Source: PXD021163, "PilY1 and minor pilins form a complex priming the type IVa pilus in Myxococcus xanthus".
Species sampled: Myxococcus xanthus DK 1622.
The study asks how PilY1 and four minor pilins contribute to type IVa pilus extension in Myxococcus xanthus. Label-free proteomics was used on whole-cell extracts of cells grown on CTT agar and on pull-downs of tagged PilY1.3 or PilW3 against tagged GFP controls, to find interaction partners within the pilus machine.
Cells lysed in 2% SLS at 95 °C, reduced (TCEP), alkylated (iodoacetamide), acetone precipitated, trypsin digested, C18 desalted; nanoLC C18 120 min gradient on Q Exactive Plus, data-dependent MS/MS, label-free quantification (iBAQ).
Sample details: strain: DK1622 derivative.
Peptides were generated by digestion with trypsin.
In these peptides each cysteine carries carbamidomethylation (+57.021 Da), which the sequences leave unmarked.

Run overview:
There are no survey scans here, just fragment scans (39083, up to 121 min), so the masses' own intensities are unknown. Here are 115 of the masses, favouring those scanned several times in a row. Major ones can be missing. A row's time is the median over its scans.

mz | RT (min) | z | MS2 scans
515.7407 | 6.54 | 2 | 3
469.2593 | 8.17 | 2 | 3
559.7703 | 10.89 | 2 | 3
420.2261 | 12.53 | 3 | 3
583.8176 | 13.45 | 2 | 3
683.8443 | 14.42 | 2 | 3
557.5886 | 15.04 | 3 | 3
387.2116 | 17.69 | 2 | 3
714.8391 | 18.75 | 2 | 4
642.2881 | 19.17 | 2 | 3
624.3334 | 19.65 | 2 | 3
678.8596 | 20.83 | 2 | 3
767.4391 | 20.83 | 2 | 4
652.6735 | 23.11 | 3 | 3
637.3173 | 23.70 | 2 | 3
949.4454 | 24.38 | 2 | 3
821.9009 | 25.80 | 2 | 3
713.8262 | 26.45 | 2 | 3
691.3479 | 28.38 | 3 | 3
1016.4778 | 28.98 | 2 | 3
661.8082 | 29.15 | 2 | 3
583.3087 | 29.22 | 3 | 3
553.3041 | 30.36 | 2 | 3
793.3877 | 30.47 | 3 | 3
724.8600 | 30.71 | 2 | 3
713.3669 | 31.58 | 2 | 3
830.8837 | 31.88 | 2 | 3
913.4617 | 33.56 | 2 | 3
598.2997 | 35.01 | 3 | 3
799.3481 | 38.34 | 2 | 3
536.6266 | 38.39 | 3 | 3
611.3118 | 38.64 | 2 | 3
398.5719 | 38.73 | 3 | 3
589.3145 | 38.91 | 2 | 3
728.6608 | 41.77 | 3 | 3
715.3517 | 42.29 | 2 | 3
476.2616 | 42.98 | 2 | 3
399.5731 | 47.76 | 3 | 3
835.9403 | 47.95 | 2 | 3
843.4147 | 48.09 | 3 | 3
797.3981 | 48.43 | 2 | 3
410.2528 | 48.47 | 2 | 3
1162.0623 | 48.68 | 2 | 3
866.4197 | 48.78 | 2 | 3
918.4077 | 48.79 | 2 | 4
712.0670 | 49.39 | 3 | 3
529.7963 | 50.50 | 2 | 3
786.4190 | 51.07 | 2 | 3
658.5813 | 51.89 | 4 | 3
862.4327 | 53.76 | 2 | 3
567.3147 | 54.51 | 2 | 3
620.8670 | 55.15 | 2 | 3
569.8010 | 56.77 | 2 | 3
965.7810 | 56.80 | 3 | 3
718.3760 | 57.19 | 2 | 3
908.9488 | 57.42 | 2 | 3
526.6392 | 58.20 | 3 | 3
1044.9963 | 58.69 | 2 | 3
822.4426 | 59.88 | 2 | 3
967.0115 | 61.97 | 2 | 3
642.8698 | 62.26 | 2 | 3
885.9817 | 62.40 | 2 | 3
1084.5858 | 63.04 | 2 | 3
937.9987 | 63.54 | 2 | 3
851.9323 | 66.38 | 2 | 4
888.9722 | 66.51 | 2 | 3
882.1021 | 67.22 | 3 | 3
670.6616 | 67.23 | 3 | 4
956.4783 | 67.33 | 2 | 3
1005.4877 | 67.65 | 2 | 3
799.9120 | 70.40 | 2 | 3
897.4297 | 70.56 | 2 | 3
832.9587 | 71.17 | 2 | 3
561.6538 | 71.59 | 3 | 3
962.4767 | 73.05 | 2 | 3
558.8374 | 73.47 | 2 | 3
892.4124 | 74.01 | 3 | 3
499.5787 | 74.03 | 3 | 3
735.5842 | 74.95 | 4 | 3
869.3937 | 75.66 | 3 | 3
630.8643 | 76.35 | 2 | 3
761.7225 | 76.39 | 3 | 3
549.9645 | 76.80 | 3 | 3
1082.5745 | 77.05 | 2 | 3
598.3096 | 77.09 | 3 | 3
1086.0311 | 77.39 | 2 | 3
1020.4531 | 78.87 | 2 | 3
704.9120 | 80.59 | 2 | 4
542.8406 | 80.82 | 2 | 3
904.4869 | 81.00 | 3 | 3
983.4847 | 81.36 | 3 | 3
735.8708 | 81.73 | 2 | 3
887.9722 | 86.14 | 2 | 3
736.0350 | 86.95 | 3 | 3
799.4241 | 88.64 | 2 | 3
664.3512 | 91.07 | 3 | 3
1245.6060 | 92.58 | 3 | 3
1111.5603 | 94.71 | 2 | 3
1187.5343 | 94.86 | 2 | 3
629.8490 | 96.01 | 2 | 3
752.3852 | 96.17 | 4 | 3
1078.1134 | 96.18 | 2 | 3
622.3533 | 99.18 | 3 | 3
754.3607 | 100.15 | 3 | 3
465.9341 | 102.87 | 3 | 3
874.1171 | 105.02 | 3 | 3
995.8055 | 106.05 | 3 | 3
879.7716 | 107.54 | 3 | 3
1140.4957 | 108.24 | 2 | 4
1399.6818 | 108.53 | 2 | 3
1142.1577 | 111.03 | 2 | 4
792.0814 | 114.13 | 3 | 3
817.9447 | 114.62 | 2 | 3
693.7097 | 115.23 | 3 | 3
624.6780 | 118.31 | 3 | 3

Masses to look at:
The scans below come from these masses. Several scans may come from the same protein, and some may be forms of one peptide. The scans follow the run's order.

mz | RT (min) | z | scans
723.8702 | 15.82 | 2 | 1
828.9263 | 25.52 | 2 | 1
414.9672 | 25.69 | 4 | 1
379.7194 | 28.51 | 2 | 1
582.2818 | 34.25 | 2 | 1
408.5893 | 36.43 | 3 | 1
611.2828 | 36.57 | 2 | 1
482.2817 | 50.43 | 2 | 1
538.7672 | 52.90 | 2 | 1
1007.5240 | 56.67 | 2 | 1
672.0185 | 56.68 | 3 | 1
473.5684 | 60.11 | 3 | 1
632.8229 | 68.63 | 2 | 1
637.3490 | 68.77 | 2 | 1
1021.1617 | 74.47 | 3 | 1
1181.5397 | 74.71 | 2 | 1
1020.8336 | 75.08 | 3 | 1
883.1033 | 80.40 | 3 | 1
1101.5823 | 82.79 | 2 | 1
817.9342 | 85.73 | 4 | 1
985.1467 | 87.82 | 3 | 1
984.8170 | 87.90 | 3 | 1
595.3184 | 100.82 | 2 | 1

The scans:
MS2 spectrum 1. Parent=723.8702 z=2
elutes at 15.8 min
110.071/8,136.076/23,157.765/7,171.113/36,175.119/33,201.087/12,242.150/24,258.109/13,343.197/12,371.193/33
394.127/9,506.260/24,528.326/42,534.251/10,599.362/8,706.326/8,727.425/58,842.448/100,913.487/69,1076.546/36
Best hit: LGAEYADGAAPQKR
Conf.: 0.99
Peak labels: 842.448 [y8]; 913.487 [y9]; 727.425 [y7]; 528.326 [y4]; 171.113 [b2]; 1076.546 [y10]; 175.119 [y1]; 371.193 [b4]; 242.150 [b3]; 506.260 [a5]; 136.076 [Imm-Y]; 258.109 [GAE internal]; 201.087 [AE internal]; 343.197 [a4]; 534.251 [b5]; 599.362 [y5]

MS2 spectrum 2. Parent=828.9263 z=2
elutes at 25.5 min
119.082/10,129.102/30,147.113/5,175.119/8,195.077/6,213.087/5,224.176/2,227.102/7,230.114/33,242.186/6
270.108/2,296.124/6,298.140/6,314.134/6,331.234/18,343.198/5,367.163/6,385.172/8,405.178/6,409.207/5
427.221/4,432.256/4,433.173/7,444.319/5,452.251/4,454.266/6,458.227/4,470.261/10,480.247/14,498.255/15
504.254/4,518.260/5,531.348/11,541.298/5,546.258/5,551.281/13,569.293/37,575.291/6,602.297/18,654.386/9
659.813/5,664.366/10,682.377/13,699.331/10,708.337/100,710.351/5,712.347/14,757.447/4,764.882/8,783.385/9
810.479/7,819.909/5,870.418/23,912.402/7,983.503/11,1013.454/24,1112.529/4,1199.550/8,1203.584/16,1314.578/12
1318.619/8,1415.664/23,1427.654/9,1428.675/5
Best hit: KLPDGYLSAHANQSR
Conf.: 0.99
Peak labels: 708.337 [y13^2]; 1415.664 [y13]; 870.418 [y8]; 602.297 [y11^2]; 1203.584 [y11]; 712.347 [y6]; 983.503 [y9]; 699.331 [y13-H2O^2]; 783.385 [y7]; 764.882 [y14^2]; 175.119 [y1]; 1318.619 [y12]; 433.173 [PDGY internal]; 242.186 [b2]; 454.266 [b4]; 575.291 [y5]; 659.813 [y12^2]; 546.258 [PDGYL internal]; 504.254 [y4]; 224.176 [b2-H2O]; 270.108 [PDG internal]
Probably mixed in: TQIDSVTSDYDREK (2+, m/z 828.89): 147.113 [y1]; 230.114 [b2]; 343.198 [b3]; 432.256 [y3]; 458.227 [b4]; 710.351 [y5]; 912.402 [y7]; 1013.454 [y8]; 1112.529 [y9]; 1199.550 [y10]; 1314.578 [y11]

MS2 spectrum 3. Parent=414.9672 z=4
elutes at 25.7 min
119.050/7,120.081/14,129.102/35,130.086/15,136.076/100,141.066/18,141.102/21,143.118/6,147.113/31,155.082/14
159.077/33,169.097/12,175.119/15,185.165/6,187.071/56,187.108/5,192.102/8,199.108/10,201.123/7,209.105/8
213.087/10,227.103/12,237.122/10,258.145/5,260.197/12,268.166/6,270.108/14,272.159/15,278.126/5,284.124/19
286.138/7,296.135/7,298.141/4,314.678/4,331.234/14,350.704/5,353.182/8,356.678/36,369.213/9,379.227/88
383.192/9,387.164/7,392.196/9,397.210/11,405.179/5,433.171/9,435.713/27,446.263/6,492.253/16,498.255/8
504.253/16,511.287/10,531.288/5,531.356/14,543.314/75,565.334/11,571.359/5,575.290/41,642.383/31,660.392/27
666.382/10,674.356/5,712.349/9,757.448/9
The same neutral mass as scan 2, in a different charge state and at about the same time. The peaks in common include scan 2's y1, y4, y5 and y6.
Best hit: KLPDGYLSAHANQSR
Conf.: 0.99
Peak labels: 136.076 [Imm-Y]; 575.290 [y5]; 356.678 [y6^2]; 435.713 [y8^2]; 504.253 [y4]; 492.253 [y9^2]; 175.119 [y1]; 272.159 [LSA internal]; 270.108 [PDG internal]; 511.287 [b5]; 433.171 [PDGY internal]; 383.192 [y7-H2O^2]; 392.196 [y7^2]; 712.349 [y6]; 296.135 [SAH internal]; 674.356 [b6]; 278.126 [SAH-H2O internal]
Probably mixed in: APESIAIK (2+, m/z 414.75): 147.113 [y1]; 169.097 [b2]; 260.197 [y2]; 298.141 [b3]; 331.234 [y3]; 498.255 [b5]; 660.392 [y6]; 757.448 [y7]

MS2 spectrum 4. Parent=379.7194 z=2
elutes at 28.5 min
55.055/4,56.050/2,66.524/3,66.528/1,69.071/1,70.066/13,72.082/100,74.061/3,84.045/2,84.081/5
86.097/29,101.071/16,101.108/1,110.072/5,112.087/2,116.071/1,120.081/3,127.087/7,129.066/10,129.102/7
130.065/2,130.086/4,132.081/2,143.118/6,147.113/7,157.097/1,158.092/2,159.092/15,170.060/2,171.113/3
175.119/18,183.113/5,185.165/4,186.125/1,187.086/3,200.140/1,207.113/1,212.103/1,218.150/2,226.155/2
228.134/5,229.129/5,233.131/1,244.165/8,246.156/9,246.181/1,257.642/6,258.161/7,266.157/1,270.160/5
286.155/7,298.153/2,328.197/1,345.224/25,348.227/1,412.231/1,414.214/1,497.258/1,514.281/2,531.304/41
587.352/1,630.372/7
Best hit: GAVWVAR
Conf.: 0.99
Peak labels: 72.082 [Imm-V]; 531.304 [y4]; 345.224 [y3]; 175.119 [y1]; 101.071 [a2]; 159.092 [Imm-W]; 129.066 [b2]; 246.156 [y2]; 630.372 [y5]; 258.161 [VW-CO internal]; 286.155 [VW internal]; 257.642 [y4-NH3^2]; 143.118 [AV-CO internal]; 228.134 [b3]; 229.129 [y2-NH3]; 171.113 [AV internal]; 158.092 [y1-NH3]; 514.281 [y4-NH3]; 112.087 [Imm-R-NH3]; 328.197 [y3-NH3]; 200.140 [a3]; 266.157 [y4^2]; 414.214 [b4]

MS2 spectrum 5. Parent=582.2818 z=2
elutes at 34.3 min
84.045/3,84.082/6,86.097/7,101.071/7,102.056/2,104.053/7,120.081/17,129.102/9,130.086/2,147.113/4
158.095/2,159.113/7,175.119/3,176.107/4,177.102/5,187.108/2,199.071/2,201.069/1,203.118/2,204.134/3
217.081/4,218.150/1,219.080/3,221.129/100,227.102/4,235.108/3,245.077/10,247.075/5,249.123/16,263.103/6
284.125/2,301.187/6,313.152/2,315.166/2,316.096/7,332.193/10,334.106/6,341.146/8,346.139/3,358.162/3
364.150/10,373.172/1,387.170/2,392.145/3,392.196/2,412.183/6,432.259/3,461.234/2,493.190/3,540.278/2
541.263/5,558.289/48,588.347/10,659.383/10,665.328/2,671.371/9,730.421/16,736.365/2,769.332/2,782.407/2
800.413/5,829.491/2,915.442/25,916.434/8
Best hit: TFDELPENAK
Conf.: 0.99
Peak labels: 221.129 [a2]; 558.289 [y5]; 915.442 [y8]; 120.081 [Imm-F]; 249.123 [b2]; 364.150 [b3]; 332.193 [y3]; 245.077 [DE internal]; 129.102 [y1-H2O]; 671.371 [y6]; 341.146 [PEN internal]; 86.097 [Imm-L/I]; 84.082 [Imm-K-NH3]; 263.103 [FD internal]; 412.183 [PENA internal]; 800.413 [y7]; 541.263 [y5-NH3]; 227.102 [PE internal]; 147.113 [y1]; 217.081 [DE-CO internal]; 358.162 [DEL internal]; 493.190 [b4]; 84.045 [Imm-E-H2O]; 392.145 [FDE internal]; 235.108 [FD-CO internal]; 346.139 [b3-H2O]; 782.407 [y7-H2O]; 315.166 [y3-NH3]; 540.278 [y5-H2O]; 392.196 [y7-NH3^2]; 461.234 [y4]; 130.086 [y1-NH3]; 102.056 [Imm-E]; 218.150 [y2]

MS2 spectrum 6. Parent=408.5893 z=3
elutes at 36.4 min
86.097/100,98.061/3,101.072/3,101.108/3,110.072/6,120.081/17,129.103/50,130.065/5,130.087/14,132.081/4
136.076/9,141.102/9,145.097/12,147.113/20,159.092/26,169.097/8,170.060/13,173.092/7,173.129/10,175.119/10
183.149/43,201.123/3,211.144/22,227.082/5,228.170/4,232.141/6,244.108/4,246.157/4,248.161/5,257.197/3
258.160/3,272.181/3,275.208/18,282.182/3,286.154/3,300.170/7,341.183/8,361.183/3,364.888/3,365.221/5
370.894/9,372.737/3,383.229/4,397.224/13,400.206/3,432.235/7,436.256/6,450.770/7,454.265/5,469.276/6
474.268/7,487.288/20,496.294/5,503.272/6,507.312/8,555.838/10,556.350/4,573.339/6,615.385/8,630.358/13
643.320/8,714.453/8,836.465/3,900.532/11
Best hit: LPLWVKPDKK
Conf.: 0.99
Peak labels: 86.097 [Imm-L/I]; 129.103 [y1-H2O]; 183.149 [a2]; 159.092 [Imm-W]; 211.144 [b2]; 147.113 [y1]; 487.288 [y4]; 275.208 [y2]; 130.087 [y1-NH3]; 397.224 [PLW internal]; 900.532 [y7]; 555.838 [y9^2]; 370.894 [y9^3]; 714.453 [y6]; 341.183 [KPD internal]; 507.312 [y8^2]; 615.385 [y5]; 300.170 [LW internal]; 450.770 [y7^2]; 469.276 [y4-H2O]; 496.294 [PLWV internal]; 228.170 [VK internal]; 258.160 [WV-CO internal]; 257.197 [y2-H2O]; 286.154 [WV internal]; 101.108 [Imm-K]

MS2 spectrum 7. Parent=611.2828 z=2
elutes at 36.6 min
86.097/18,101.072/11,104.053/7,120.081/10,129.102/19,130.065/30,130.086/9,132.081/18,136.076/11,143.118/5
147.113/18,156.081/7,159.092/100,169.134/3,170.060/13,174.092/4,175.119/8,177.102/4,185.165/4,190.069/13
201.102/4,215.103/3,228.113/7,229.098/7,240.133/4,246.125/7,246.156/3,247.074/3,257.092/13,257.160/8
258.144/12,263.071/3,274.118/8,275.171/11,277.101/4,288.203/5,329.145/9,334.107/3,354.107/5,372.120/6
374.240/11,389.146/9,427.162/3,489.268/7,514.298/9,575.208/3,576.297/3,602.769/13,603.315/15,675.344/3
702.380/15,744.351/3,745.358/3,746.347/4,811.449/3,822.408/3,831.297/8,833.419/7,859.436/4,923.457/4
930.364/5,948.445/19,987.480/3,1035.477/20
Best hit: WSDMVNDVQK
Conf.: 0.99
Peak labels: 159.092 [Imm-W]; 1035.477 [y9]; 129.102 [y1-H2O]; 948.445 [y8]; 147.113 [y1]; 603.315 [y5]; 702.380 [y6]; 602.769 [parent-NH3^2]; 258.144 [y2-NH3]; 275.171 [y2]; 101.072 [Imm-Q]; 374.240 [y3]; 130.086 [y1-NH3]; 329.145 [VND internal]; 389.146 [b3]; 274.118 [b2]; 831.297 [b7-NH3]; 257.160 [y2-H2O]; 833.419 [y7]; 246.125 [a2]; 104.053 [Imm-M]; 489.268 [y4]; 930.364 [b8-NH3]; 334.107 [SDM internal]; 247.074 [DM internal]; 215.103 [DV internal]

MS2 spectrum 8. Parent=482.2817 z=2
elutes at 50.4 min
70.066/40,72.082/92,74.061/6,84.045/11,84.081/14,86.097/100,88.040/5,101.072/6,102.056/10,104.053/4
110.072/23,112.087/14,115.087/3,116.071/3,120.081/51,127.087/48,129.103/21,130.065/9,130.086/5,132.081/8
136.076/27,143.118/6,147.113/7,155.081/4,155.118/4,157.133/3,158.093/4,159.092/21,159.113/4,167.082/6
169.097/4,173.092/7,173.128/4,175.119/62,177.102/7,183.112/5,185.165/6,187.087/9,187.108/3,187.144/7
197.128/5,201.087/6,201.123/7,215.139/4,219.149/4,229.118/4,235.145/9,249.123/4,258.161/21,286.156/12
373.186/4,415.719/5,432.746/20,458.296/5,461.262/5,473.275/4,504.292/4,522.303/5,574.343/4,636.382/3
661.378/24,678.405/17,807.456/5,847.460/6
Best hit: VWSIFRR
Conf.: 0.98
Peak labels: 86.097 [Imm-L/I]; 72.082 [Imm-V]; 175.119 [y1]; 120.081 [Imm-F]; 661.378 [y5-NH3]; 159.092 [Imm-W]; 258.161 [a2]; 432.746 [y6^2]; 678.405 [y5]; 112.087 [Imm-R-NH3]; 286.156 [b2]; 201.123 [SI internal]; 847.460 [y6-NH3]; 461.262 [y3-NH3]; 183.112 [SI-H2O internal]; 504.292 [SIFR internal]; 158.093 [y1-NH3]; 373.186 [b3]; 574.343 [y4-NH3]; 173.128 [SI-CO internal]; 473.275 [parent-H2O^2]

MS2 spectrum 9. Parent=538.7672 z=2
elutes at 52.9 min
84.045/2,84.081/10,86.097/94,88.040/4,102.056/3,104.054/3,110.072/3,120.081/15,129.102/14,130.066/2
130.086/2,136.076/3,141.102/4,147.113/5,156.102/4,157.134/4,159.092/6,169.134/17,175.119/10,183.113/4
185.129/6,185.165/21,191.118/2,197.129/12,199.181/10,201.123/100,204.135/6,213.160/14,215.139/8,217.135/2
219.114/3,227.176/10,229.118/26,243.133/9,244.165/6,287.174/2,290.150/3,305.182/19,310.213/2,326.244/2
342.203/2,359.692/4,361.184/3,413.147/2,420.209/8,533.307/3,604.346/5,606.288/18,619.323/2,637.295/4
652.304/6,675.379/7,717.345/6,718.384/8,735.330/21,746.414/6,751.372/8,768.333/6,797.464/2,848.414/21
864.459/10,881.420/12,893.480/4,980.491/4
Best hit: DIIEWDTGK
Conf.: 0.99
Peak labels: 201.123 [a2]; 86.097 [Imm-L/I]; 229.118 [b2]; 735.330 [y6]; 848.414 [y7]; 305.182 [y3]; 606.288 [y5]; 129.102 [y1-H2O]; 199.181 [II-CO internal]; 84.081 [Imm-K-NH3]; 227.176 [II internal]; 243.133 [IE internal]; 420.209 [y4]; 215.139 [IE-CO internal]; 204.135 [y2]; 159.092 [Imm-W]; 147.113 [y1]; 88.040 [a1]; 102.056 [Imm-E]; 84.045 [Imm-E-H2O]; 130.086 [y1-NH3]; 287.174 [y3-H2O]; 342.203 [b3]

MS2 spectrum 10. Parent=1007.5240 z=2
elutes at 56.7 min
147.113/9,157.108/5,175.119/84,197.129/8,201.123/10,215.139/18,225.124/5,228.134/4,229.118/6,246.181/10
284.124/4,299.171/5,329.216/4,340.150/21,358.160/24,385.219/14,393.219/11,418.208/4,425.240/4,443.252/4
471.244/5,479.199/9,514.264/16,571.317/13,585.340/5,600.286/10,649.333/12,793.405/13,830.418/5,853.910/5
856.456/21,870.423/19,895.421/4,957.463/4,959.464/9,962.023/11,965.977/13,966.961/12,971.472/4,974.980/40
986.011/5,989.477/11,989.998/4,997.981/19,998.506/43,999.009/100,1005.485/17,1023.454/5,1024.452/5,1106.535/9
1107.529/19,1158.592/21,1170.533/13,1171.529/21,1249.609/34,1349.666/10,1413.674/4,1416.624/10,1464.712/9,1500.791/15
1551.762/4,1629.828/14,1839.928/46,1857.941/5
Best hit: RVEEVSGVPVVCVSVGADR
Conf.: 0.90
Peak labels: 999.009 [parent-NH3^2]; 175.119 [y1]; 1839.928 [b18]; 998.506 [parent-H2O^2]; 1158.592 [y11]; 856.456 [b8]; 514.264 [b4]; 1500.791 [y15]; 385.219 [b3]; 1629.828 [y16]; 649.333 [y13-NH3^2]; 201.123 [VE-CO internal]; 197.129 [VP internal]; 229.118 [VE internal]; 1857.941 [y18]; 157.108 [y1-H2O]; 418.208 [y4]; 228.134 [VGA internal]
Probably mixed in: EIDLENKFENMGAQM(+15.99)VK (2+, m/z 1006.48): 147.113 [y1]; 246.181 [y2]; 358.160 [b3]; 393.219 [y3]; 471.244 [b4]; 600.286 [b5]; 1170.533 [y10]

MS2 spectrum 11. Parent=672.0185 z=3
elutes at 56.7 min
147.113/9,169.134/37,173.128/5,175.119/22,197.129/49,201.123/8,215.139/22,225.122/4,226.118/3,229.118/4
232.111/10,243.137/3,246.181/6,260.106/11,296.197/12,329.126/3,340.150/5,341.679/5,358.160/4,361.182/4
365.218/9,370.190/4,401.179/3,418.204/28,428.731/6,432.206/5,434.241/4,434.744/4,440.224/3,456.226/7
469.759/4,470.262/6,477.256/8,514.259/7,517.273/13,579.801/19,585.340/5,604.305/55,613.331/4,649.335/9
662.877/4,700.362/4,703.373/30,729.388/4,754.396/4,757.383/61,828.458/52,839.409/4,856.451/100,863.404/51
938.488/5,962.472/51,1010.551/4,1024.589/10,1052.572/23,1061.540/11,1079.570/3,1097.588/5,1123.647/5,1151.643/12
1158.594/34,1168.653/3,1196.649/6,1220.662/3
Same neutral mass as scan 10, in a different charge state and at about the same time. Recurring here: that scan's b4, b8, y1, y4 and y11.
Best hit: RVEEVSGVPVVCVSVGADR
Conf.: 0.99
Peak labels: 856.451 [b8]; 757.383 [b7]; 604.305 [y6]; 828.458 [a8]; 863.404 [y8]; 962.472 [y9]; 197.129 [VP internal]; 169.134 [VP-CO internal]; 1158.594 [y11]; 703.373 [y7]; 418.204 [y4]; 1052.572 [b10]; 175.119 [y1]; 579.801 [y11^2]; 517.273 [y5]; 296.197 [VPV internal]; 1151.643 [b11]; 260.106 [VC internal]; 1061.540 [y10]; 232.111 [VC-CO internal]; 649.335 [y13-NH3^2]; 477.256 [b9^2]; 201.123 [VE-CO internal]; 456.226 [PVVC internal]; 514.259 [b4]; 428.731 [b8^2]; 340.150 [VEE-H2O internal]; 341.679 [b6-H2O^2]; 1123.647 [a11]; 432.206 [y8^2]; 370.190 [b7-H2O^2]; 613.331 [b5]; 361.182 [y3]; 229.118 [VE internal]; 700.362 [b6]; 729.388 [a7]; 358.160 [VEE internal]; 401.179 [y4-NH3]

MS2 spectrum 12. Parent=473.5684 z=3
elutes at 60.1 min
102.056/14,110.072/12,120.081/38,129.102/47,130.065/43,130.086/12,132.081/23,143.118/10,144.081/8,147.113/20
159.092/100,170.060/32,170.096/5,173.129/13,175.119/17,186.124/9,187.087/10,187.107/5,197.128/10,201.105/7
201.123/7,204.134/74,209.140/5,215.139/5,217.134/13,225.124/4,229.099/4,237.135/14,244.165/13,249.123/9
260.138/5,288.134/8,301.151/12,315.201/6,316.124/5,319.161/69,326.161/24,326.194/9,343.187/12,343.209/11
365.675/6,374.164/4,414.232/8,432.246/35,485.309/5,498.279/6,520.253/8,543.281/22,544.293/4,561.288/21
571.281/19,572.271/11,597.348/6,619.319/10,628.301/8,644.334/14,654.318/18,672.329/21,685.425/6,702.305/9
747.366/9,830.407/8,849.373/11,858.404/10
Best hit: WRPMTWELDGK
Conf.: 0.99
Peak labels: 159.092 [Imm-W]; 204.134 [y2]; 319.161 [y3]; 129.102 [y1-H2O]; 432.246 [y4]; 326.161 [b2-NH3]; 543.281 [y5-H2O]; 672.329 [b5]; 561.288 [y5]; 147.113 [y1]; 571.281 [b4]; 654.318 [b5-H2O]; 102.056 [Imm-E]; 644.334 [a5]; 130.086 [y1-NH3]; 343.187 [b2]; 301.151 [y3-H2O]; 858.404 [b6]; 186.124 [y2-H2O]; 747.366 [y6]; 414.232 [y4-H2O]; 288.134 [TW internal]; 830.407 [y7-H2O]; 201.105 [PM-CO internal]; 365.675 [y6-NH3^2]; 187.107 [y2-NH3]; 260.138 [TW-CO internal]; 229.099 [PM internal]

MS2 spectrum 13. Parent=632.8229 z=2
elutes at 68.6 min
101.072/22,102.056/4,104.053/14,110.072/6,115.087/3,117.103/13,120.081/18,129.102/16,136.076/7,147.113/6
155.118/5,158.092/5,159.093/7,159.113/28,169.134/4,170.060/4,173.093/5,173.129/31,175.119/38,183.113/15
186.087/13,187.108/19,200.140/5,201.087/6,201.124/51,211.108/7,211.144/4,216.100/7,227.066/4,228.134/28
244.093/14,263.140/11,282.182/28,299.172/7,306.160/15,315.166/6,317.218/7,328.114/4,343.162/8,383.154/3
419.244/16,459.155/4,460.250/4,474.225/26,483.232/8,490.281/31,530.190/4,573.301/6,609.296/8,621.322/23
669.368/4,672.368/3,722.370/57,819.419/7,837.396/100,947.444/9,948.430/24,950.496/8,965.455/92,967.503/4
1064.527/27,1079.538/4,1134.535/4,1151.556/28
Best hit: LSVQDTMALMR
Conf.: 0.99
Peak labels: 837.396 [y7]; 965.455 [y8]; 722.370 [y6]; 201.124 [b2]; 175.119 [y1]; 490.281 [y4]; 173.129 [a2]; 228.134 [VQ internal]; 159.113 [SV-CO internal]; 282.182 [b3-H2O]; 1151.556 [y10]; 1064.527 [y9]; 474.225 [y8-H2O^2]; 948.430 [y8-NH3]; 621.322 [y5]; 101.072 [Imm-Q]; 187.108 [SV internal]; 419.244 [y3]; 306.160 [y2]; 183.113 [b2-H2O]; 244.093 [QD internal]; 104.053 [Imm-M]; 947.444 [y8-H2O]; 343.162 [VQD internal]; 483.232 [y8^2]; 216.100 [QD-CO internal]; 315.166 [SVQ internal]; 200.140 [VQ-CO internal]; 158.092 [y1-NH3]; 1134.535 [y10-NH3]

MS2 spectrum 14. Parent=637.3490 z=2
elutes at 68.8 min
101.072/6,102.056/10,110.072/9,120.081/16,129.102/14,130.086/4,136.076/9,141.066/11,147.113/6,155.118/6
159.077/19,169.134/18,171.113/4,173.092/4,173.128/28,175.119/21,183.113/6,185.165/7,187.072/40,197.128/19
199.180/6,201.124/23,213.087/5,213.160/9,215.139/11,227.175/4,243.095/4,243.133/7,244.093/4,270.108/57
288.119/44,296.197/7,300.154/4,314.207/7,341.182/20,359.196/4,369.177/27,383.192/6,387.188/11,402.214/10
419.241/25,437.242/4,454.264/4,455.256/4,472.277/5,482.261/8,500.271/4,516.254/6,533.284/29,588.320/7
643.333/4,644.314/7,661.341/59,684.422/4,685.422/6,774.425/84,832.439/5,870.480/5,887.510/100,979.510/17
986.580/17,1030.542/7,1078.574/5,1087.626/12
Best hit: GETVLLQNPFR
Conf.: 0.99
Peak labels: 887.510 [y7]; 774.425 [y6]; 661.341 [y5]; 270.108 [b3-H2O]; 288.119 [b3]; 187.072 [b2]; 533.284 [y4]; 173.128 [TV-CO internal]; 369.177 [b4-H2O]; 419.241 [y3]; 201.124 [TV internal]; 175.119 [y1]; 159.077 [a2]; 986.580 [y8]; 120.081 [Imm-F]; 1087.626 [y9]; 387.188 [b4]; 102.056 [Imm-E]; 402.214 [y3-NH3]; 213.160 [VL internal]; 482.261 [b5-H2O]; 185.165 [VL-CO internal]; 644.314 [y5-NH3]; 314.207 [TVL internal]; 296.197 [TVL-H2O internal]; 199.180 [LL-CO internal]; 516.254 [y4-NH3]; 183.113 [TV-H2O internal]; 101.072 [Imm-Q]; 472.277 [a5]; 870.480 [y7-NH3]; 227.175 [LL internal]; 500.271 [b5]; 359.196 [a4]

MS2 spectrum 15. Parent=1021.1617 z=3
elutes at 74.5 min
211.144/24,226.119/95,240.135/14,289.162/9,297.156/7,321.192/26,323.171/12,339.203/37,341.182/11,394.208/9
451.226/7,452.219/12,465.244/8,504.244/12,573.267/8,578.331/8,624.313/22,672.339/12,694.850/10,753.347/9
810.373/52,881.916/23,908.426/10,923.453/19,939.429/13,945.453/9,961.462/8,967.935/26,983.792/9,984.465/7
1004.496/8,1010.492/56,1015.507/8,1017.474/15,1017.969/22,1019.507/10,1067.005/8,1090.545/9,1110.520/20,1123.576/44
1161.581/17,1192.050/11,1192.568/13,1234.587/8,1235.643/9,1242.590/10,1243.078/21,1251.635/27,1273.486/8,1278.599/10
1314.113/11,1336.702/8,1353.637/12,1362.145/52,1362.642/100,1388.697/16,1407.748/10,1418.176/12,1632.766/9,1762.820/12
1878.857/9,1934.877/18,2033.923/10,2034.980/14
Best hit: IPQPAATYSVVGN(+0.98)MNEHQLSIGESTFGGR
Conf.: 0.85
Could also be: IPQPAATYSVVGNMN(+0.98)EHQLSIGESTFGGR - 0.10
Peak labels, taking the likeliest candidate: 1362.642 [y26^2 13C]; 226.119 [PQ internal]; 1010.492 [y10]; 810.373 [y8]; 1362.145 [y26^2]; 1123.576 [y11]; 339.203 [b3]; 1251.635 [y12]; 967.935 [y18^2]; 321.192 [b3-H2O]; 211.144 [b2]; 881.916 [y16^2]; 1017.969 [b19-NH3^2]; 624.313 [y6]; 1110.520 [y21^2]; 923.453 [y9]; 1934.877 [y18]; 1388.697 [y13]; 1017.474 [y19^2]; 240.135 [PAA internal]; 2034.980 [b19-NH3]; 939.429 [y17^2]; 323.171 [PQP internal]; 1353.637 [y26-NH3^2]; 504.244 [PAATY internal]; 1762.820 [y16]; 341.182 [PAAT internal]; 1192.050 [y22^2]; 1242.590 [y23^2]; 694.850 [y13^2]; 908.426 [y26^3]; 2033.923 [y19]; 289.162 [y3]; 394.208 [PQPA internal]; 753.347 [y7]; 465.244 [PQPAA internal]; 578.331 [b6]; 1067.005 [y20^2]; 297.156 [QPA internal]

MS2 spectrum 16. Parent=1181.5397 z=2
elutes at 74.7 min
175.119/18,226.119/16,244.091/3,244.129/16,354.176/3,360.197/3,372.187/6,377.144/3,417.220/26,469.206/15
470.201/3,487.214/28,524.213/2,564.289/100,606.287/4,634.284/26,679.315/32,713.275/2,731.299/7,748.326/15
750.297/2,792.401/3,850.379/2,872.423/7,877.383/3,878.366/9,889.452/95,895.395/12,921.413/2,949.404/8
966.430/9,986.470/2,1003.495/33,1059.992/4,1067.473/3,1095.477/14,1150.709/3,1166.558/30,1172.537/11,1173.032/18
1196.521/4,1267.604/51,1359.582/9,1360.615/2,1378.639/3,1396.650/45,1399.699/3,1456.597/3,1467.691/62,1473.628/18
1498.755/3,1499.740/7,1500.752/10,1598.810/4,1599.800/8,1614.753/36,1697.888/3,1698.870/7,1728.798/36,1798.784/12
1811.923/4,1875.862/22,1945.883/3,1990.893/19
Best hit: GADKDFNFAETYNPIDFGGQR
Conf.: 0.99
Peak labels: 564.289 [y5]; 889.452 [y8]; 1467.691 [y13]; 1267.604 [y11]; 1396.650 [y12]; 1728.798 [y15]; 1614.753 [y14]; 1003.495 [y9]; 679.315 [y6]; 1166.558 [y10]; 487.214 [b5]; 417.220 [y4]; 634.284 [b6]; 1875.862 [y16]; 1990.893 [y17]; 175.119 [y1]; 1173.032 [parent-NH3^2]; 1473.628 [b13]; 244.129 [DK internal]; 469.206 [b5-H2O]; 748.326 [b7]; 1095.477 [b10]; 1798.784 [b16]; 895.395 [b8]; 1172.537 [parent-H2O^2]; 1359.582 [b12]; 878.366 [b8-NH3]; 966.430 [b9]; 949.404 [b9-NH3]; 731.299 [b7-NH3]; 872.423 [y8-NH3]; 372.187 [b4]; 606.287 [a6]; 1059.992 [y18^2]; 1196.521 [b11]; 377.144 [DFN internal]; 1456.597 [b13-NH3]; 354.176 [b4-H2O]; 360.197 [y3]; 792.401 [y7]; 1378.639 [y12-H2O]; 1067.473 [a10]; 877.383 [b8-H2O]; 244.091 [b3]; 524.213 [DFNF internal]; 986.470 [y9-NH3]

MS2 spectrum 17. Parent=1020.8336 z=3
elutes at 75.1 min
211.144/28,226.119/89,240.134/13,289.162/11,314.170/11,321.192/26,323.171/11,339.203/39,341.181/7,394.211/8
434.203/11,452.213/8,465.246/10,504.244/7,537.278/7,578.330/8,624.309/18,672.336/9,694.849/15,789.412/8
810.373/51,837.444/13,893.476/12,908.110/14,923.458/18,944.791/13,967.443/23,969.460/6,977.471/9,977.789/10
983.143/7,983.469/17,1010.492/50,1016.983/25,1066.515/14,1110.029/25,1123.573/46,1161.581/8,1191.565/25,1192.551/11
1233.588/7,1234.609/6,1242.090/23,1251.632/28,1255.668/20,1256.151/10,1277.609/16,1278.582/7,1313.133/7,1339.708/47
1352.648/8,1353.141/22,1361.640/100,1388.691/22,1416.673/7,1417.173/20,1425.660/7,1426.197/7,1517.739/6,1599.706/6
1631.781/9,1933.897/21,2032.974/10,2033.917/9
Compared with scan 15, this peptide measures about 0.98 Da lighter. Recurring here: that scan's y6, y8, y9, y10, y11, y12, y13 and y13^2. Moved by the same mass, divided by the ion's charge: that scan's y18 to 1933.897, y18^2 to 967.443, y19^2 to 1016.983, y20^2 to 1066.515, y21^2 to 1110.029.
Best hit: IPQPAATYSVVGNMNEHQLSIGESTFGGR
Conf.: 0.99
Peak labels: 1361.640 [y26^2]; 226.119 [PQ internal]; 810.373 [y8]; 1010.492 [y10]; 1123.573 [y11]; 339.203 [b3]; 1251.632 [y12]; 211.144 [b2]; 321.192 [b3-H2O]; 1016.983 [y19^2]; 1191.565 [y22^2]; 1110.029 [y21^2]; 1242.090 [y23^2]; 967.443 [y18^2]; 1353.141 [y26-NH3^2]; 1388.691 [y13]; 1933.897 [y18]; 1417.173 [y27-NH3^2]; 923.458 [y9]; 624.309 [y6]; 983.469 [y28^3 13C]; 1277.609 [y24^2]; 694.849 [y13^2]; 1066.515 [y20^2]; 240.134 [PAA internal]; 323.171 [PQP internal]; 289.162 [y3]; 465.246 [PQPAA internal]; 1631.781 [y15]; 394.211 [PQPA internal]; 578.330 [b6]; 1352.648 [y26-H2O^2]; 1416.673 [y27-H2O^2]; 504.244 [PAATY internal]; 1313.133 [b25^2]; 983.143 [y28^3]; 341.181 [PAAT internal]; 537.278 [y5]; 1517.739 [y14]; 969.460 [b18^2]; 1234.609 [y12-NH3]

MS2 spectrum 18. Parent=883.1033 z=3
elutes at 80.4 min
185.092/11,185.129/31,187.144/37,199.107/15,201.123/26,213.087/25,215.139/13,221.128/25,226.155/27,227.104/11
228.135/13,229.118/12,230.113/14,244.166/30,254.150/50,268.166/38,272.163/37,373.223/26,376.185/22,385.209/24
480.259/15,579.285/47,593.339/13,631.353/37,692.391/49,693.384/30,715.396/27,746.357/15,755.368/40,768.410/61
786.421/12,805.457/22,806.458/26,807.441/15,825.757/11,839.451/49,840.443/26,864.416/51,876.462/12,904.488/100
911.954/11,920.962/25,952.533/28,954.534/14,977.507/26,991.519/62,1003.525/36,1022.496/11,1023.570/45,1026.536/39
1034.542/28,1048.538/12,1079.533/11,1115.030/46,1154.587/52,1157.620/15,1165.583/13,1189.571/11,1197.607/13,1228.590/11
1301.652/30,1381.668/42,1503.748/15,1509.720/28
Best hit: IGTFPQN(+0.98)EKQTTFYSPDVISFAR
Conf.: 0.60
Could also be: IGTFPQ(+0.98)NEKQTTFYSPDVISFAR - 0.15; IGTFPQNEKQ(+0.98)TTFYSPDVISFAR - 0.10
Peak labels, taking the likeliest candidate: 904.488 [y8]; 991.519 [y9]; 1154.587 [y10]; 254.150 [b3-H2O]; 1115.030 [y19^2]; 272.163 [b3]; 244.166 [a3]; 1301.652 [y11]; 480.259 [y4]; 1503.748 [y13]; 807.441 [y7]; 593.339 [y5]; 1228.590 [b11-NH3]

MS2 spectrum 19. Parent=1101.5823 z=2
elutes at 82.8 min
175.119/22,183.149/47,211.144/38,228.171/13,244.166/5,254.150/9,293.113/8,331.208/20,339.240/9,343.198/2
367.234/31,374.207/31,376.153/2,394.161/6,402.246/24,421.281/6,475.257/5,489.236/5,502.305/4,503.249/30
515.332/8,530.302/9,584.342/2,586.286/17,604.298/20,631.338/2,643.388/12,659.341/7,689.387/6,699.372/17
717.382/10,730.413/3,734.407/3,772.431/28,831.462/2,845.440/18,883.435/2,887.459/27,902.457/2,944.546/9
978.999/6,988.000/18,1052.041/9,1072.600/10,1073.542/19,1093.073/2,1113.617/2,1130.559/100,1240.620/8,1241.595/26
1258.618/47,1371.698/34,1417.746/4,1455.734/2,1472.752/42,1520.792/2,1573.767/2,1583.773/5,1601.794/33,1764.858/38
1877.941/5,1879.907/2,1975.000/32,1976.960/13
Best hit: VKPIYETLQGWDEQIAGVR
Conf.: 0.99
Peak labels: 1130.559 [y10]; 1258.618 [y11]; 1472.752 [y13]; 211.144 [b2-NH3]; 1764.858 [y15]; 1371.698 [y12]; 1601.794 [y14]; 1975.000 [y17]; 374.207 [PIY internal]; 503.249 [PIYE internal]; 772.431 [y7]; 887.459 [y8]; 1241.595 [y11-NH3]; 402.246 [y4]; 175.119 [y1]; 331.208 [y3]; 604.298 [PIYET internal]; 1073.542 [y9]; 988.000 [y17^2]; 228.171 [b2]; 643.388 [y6]; 1072.600 [b9]; 717.382 [PIYETL internal]; 1052.041 [y18^2]; 339.240 [KPI internal]; 944.546 [b8]; 515.332 [y5]; 293.113 [YE internal]; 978.999 [y17-H2O^2]; 394.161 [YET internal]; 421.281 [b4-NH3]; 1877.941 [y16]; 1583.773 [y14-H2O]; 502.305 [KPIY internal]; 730.413 [b6]; 831.462 [b7]; 376.153 [YET-H2O internal]; 1093.073 [parent-NH3^2]; 1455.734 [y13-NH3]; 584.342 [b5-NH3]; 343.198 [TLQ internal]

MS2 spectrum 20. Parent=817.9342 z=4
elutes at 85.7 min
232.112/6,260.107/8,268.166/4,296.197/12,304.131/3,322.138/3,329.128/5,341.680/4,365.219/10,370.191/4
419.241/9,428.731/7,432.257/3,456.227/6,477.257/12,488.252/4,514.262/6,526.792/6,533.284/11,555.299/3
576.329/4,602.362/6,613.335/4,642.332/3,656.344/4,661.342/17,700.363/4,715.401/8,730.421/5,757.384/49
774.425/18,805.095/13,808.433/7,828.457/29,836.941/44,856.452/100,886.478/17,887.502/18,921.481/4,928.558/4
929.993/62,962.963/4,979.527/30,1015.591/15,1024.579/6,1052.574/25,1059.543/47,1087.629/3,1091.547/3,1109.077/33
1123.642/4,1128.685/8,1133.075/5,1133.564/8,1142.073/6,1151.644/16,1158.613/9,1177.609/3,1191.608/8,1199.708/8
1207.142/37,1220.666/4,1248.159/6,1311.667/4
Relative to scan 11, the neutral mass is about 1254.67 Da heavier. Shared peaks include scan 11's b5, b6, b7, b8, b8^2, b9^2, b10 and b11. Shifted by that mass, divided by the ion's charge: that scan's y8^2 to 1059.543 (y19^2 here), y11^2 to 1207.142 (y22^2 here).
Best hit: RVEEVSGVPVVCVSVGADRGETVLLQNPFR
Conf.: 0.99
Peak labels: 856.452 [b8]; 929.993 [y17^2]; 757.384 [b7]; 1059.543 [y19^2]; 836.941 [y15^2]; 1207.142 [y22^2]; 1109.077 [y20^2]; 979.527 [y18^2]; 828.457 [a8]; 1052.574 [b10]; 774.425 [y6]; 886.478 [y16^2]; 661.342 [y5]; 1151.644 [b11]; 805.095 [y22^3]; 296.197 [VPV internal]; 477.257 [b9^2]; 533.284 [y4]; 419.241 [y3]; 1158.613 [y21^2]; 1191.608 [b23^2]; 260.107 [VC internal]; 715.401 [y12^2]; 1133.564 [b22-NH3^2]; 808.433 [y14^2]; 428.731 [b8^2]; 1142.073 [b22^2]; 1024.579 [a10]; 1248.159 [b24^2]; 232.112 [VC-CO internal]; 526.792 [b10^2]; 514.262 [b4]; 456.227 [PVVC internal]; 1133.075 [b22-H2O^2]; 370.191 [b7-H2O^2]; 1311.667 [b12]; 613.335 [b5]; 656.344 [b12^2]; 700.363 [b6]; 576.329 [b11^2]; 341.680 [b6-H2O^2]; 921.481 [y17-NH3^2]; 1123.642 [a11]; 1087.629 [y9]; 555.299 [PVVCV internal]; 1091.547 [b21^2]; 642.332 [PVVCVS internal]

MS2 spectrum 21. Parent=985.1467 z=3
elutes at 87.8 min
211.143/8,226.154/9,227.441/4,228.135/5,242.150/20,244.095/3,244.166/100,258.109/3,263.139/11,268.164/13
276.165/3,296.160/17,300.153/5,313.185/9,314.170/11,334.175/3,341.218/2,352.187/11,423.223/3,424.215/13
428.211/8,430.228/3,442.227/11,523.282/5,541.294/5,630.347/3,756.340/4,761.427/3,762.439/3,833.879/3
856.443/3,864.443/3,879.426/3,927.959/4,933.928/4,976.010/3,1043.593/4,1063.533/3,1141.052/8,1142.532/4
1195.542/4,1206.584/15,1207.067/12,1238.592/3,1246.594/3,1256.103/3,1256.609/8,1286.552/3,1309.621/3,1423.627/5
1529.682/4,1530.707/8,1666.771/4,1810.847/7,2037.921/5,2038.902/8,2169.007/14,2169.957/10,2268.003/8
Best hit: EAIQVMTTLVAEHGYASTGESFSIADPK via the M+1 peak
Conf.: 0.90
Peak labels: 244.166 [y2]; 242.150 [IQ internal]; 296.160 [b3-H2O]; 1206.584 [y23^2]; 424.215 [b4-H2O]; 442.227 [b4]; 314.170 [b3]; 226.154 [y2-H2O]; 313.185 [AIQ internal]; 1141.052 [y22^2]; 1256.609 [y24^2 13C]; 523.282 [b5-H2O]; 300.153 [VAE internal]; 541.294 [b5]; 228.135 [QV internal]; 756.340 [y15-H2O^2]; 933.928 [y18^2]; 1666.771 [y16]; 1529.682 [y15]; 430.228 [y4]; 630.347 [y6]; 1238.592 [y12]; 1309.621 [y13]; 864.443 [y8]; 1256.103 [y24^2]; 833.879 [y16^2]; 341.218 [IQV internal]

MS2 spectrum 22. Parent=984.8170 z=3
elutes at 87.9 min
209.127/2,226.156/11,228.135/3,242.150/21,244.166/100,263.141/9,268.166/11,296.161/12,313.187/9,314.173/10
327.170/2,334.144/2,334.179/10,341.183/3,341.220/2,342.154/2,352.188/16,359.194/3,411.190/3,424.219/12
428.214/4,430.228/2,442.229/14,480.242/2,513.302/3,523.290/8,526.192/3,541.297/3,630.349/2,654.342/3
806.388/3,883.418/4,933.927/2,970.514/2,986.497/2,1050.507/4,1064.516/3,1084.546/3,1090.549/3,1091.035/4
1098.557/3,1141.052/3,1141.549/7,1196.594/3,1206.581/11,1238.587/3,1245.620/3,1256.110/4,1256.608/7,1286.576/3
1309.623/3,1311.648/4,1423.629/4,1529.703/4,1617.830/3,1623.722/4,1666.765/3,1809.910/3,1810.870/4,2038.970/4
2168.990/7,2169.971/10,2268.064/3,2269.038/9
Best hit: EAIQVMTTLVAEHGYASTGESFSIADPK
Conf.: 0.99
Peak labels: 244.166 [y2]; 242.150 [IQ internal]; 442.229 [b4]; 424.219 [b4-H2O]; 296.161 [b3-H2O]; 226.156 [y2-H2O]; 1206.581 [y23^2]; 314.173 [b3]; 313.187 [AIQ internal]; 523.290 [b5-H2O]; 1256.608 [y24^2 13C]; 1529.703 [y15]; 1050.507 [y10]; 1256.110 [y24^2]; 228.135 [QV internal]; 1666.765 [y16]; 1309.623 [y13]; 513.302 [a5]; 1238.587 [y12]; 359.194 [y3]; 1141.052 [y22^2]; 541.297 [b5]; 341.183 [y3-H2O]; 630.349 [y6]; 933.927 [y18^2]; 341.220 [IQV internal]; 430.228 [y4]; 334.144 [MTT internal]

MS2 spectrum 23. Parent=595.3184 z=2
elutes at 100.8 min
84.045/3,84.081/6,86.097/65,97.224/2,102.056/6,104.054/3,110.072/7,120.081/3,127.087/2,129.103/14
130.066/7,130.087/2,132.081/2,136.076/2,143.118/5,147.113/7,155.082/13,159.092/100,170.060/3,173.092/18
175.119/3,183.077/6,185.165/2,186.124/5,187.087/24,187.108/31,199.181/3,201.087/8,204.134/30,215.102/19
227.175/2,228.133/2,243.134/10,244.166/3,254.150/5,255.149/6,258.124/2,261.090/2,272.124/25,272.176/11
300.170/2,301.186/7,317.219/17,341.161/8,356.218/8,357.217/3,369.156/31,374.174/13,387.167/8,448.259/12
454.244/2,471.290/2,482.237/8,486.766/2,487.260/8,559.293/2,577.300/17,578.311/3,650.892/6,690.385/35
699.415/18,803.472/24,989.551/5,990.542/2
Best hit: EAWLLEMIGK
Conf.: 0.99
Peak labels: 159.092 [Imm-W]; 86.097 [Imm-L/I]; 690.385 [y6]; 369.156 [b3-H2O]; 187.108 [y2-NH3]; 204.134 [y2]; 803.472 [y7]; 173.092 [a2]; 577.300 [y5]; 317.219 [y3]; 129.103 [y1-H2O]; 374.174 [LEM internal]; 448.259 [y4]; 272.176 [WL-CO internal]; 243.134 [LE internal]; 482.237 [b4-H2O]; 356.218 [LLE internal]; 487.260 [LLEM internal]; 387.167 [b3]; 201.087 [b2]; 147.113 [y1]; 84.081 [Imm-K-NH3]; 183.077 [b2-H2O]; 102.056 [a1]; 989.551 [y8]; 186.124 [y2-H2O]; 104.054 [Imm-M]; 84.045 [Imm-E-H2O]; 199.181 [LL-CO internal]; 227.175 [LL internal]; 261.090 [EM internal]; 300.170 [WL internal]; 486.766 [y8-NH3^2]; 130.087 [y1-NH3]; 258.124 [AW internal]; 559.293 [y5-H2O]

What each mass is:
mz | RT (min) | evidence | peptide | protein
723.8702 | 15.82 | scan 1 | LGAEYADGAAPQKR | Dipeptidase (Q1CY13)
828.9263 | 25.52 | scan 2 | KLPDGYLSAHANQSR | Dipeptidase (Q1CY13)
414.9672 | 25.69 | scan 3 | KLPDGYLSAHANQSR | Dipeptidase (Q1CY13)
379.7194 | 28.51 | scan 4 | GAVWVAR | Dipeptidase (Q1CY13)
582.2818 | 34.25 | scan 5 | TFDELPENAK | purA
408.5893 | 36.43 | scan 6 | LPLWVKPDKK | Dipeptidase (Q1CY13)
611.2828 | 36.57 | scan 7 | WSDMVNDVQK | Dipeptidase (Q1CY13)
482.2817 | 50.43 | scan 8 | VWSIFRR | Dipeptidase (Q1CY13)
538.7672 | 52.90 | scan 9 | DIIEWDTGK | Dipeptidase (Q1CY13)
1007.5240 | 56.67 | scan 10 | RVEEVSGVPVVCVSVGADR | purA
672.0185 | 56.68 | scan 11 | RVEEVSGVPVVCVSVGADR | purA
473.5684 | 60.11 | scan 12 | WRPMTWELDGK | Dipeptidase (Q1CY13)
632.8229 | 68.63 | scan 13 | LSVQDTMALMR | Dipeptidase (Q1CY13)
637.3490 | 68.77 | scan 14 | GETVLLQNPFR | purA
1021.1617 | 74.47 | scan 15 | IPQPAATYSVVGN(+0.98)MNEHQLSIGESTFGGR (site uncertain) | Dipeptidase (Q1CY13)
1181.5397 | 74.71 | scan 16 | GADKDFNFAETYNPIDFGGQR | Dipeptidase (Q1CY13)
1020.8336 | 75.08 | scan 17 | IPQPAATYSVVGNMNEHQLSIGESTFGGR | Dipeptidase (Q1CY13)
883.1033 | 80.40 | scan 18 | IGTFPQN(+0.98)EKQTTFYSPDVISFAR (uncertain) | Dipeptidase (Q1CY13)
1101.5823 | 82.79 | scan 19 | VKPIYETLQGWDEQIAGVR | purA
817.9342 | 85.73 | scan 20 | RVEEVSGVPVVCVSVGADRGETVLLQNPFR | purA
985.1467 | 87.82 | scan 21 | EAIQVMTTLVAEHGYASTGESFSIADPK via the M+1 peak | Dipeptidase (Q1CY13)
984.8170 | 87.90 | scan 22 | EAIQVMTTLVAEHGYASTGESFSIADPK | Dipeptidase (Q1CY13)
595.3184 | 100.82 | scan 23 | EAWLLEMIGK | Dipeptidase (Q1CY13)

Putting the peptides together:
- Scans 1, 2, 3, 4, 6, 7, 8, 9, 12, 13, 15, 16, 17, 18, 21, 22 and 23: 14 peptides of Dipeptidase (MXAN_6589, Q1CY13). These scans cover residues 71-79, 84-112, 140-177, 183-227, 234-254, 260-266, 273-307, 332-342 and 431-440 of its 567 residues.
- Scans 5, 10, 11, 14, 19 and 20: 5 peptides of Adenylosuccinate synthetase (purA, Q1D936). These scans cover residues 373-401 and 406-435 of its 436 residues.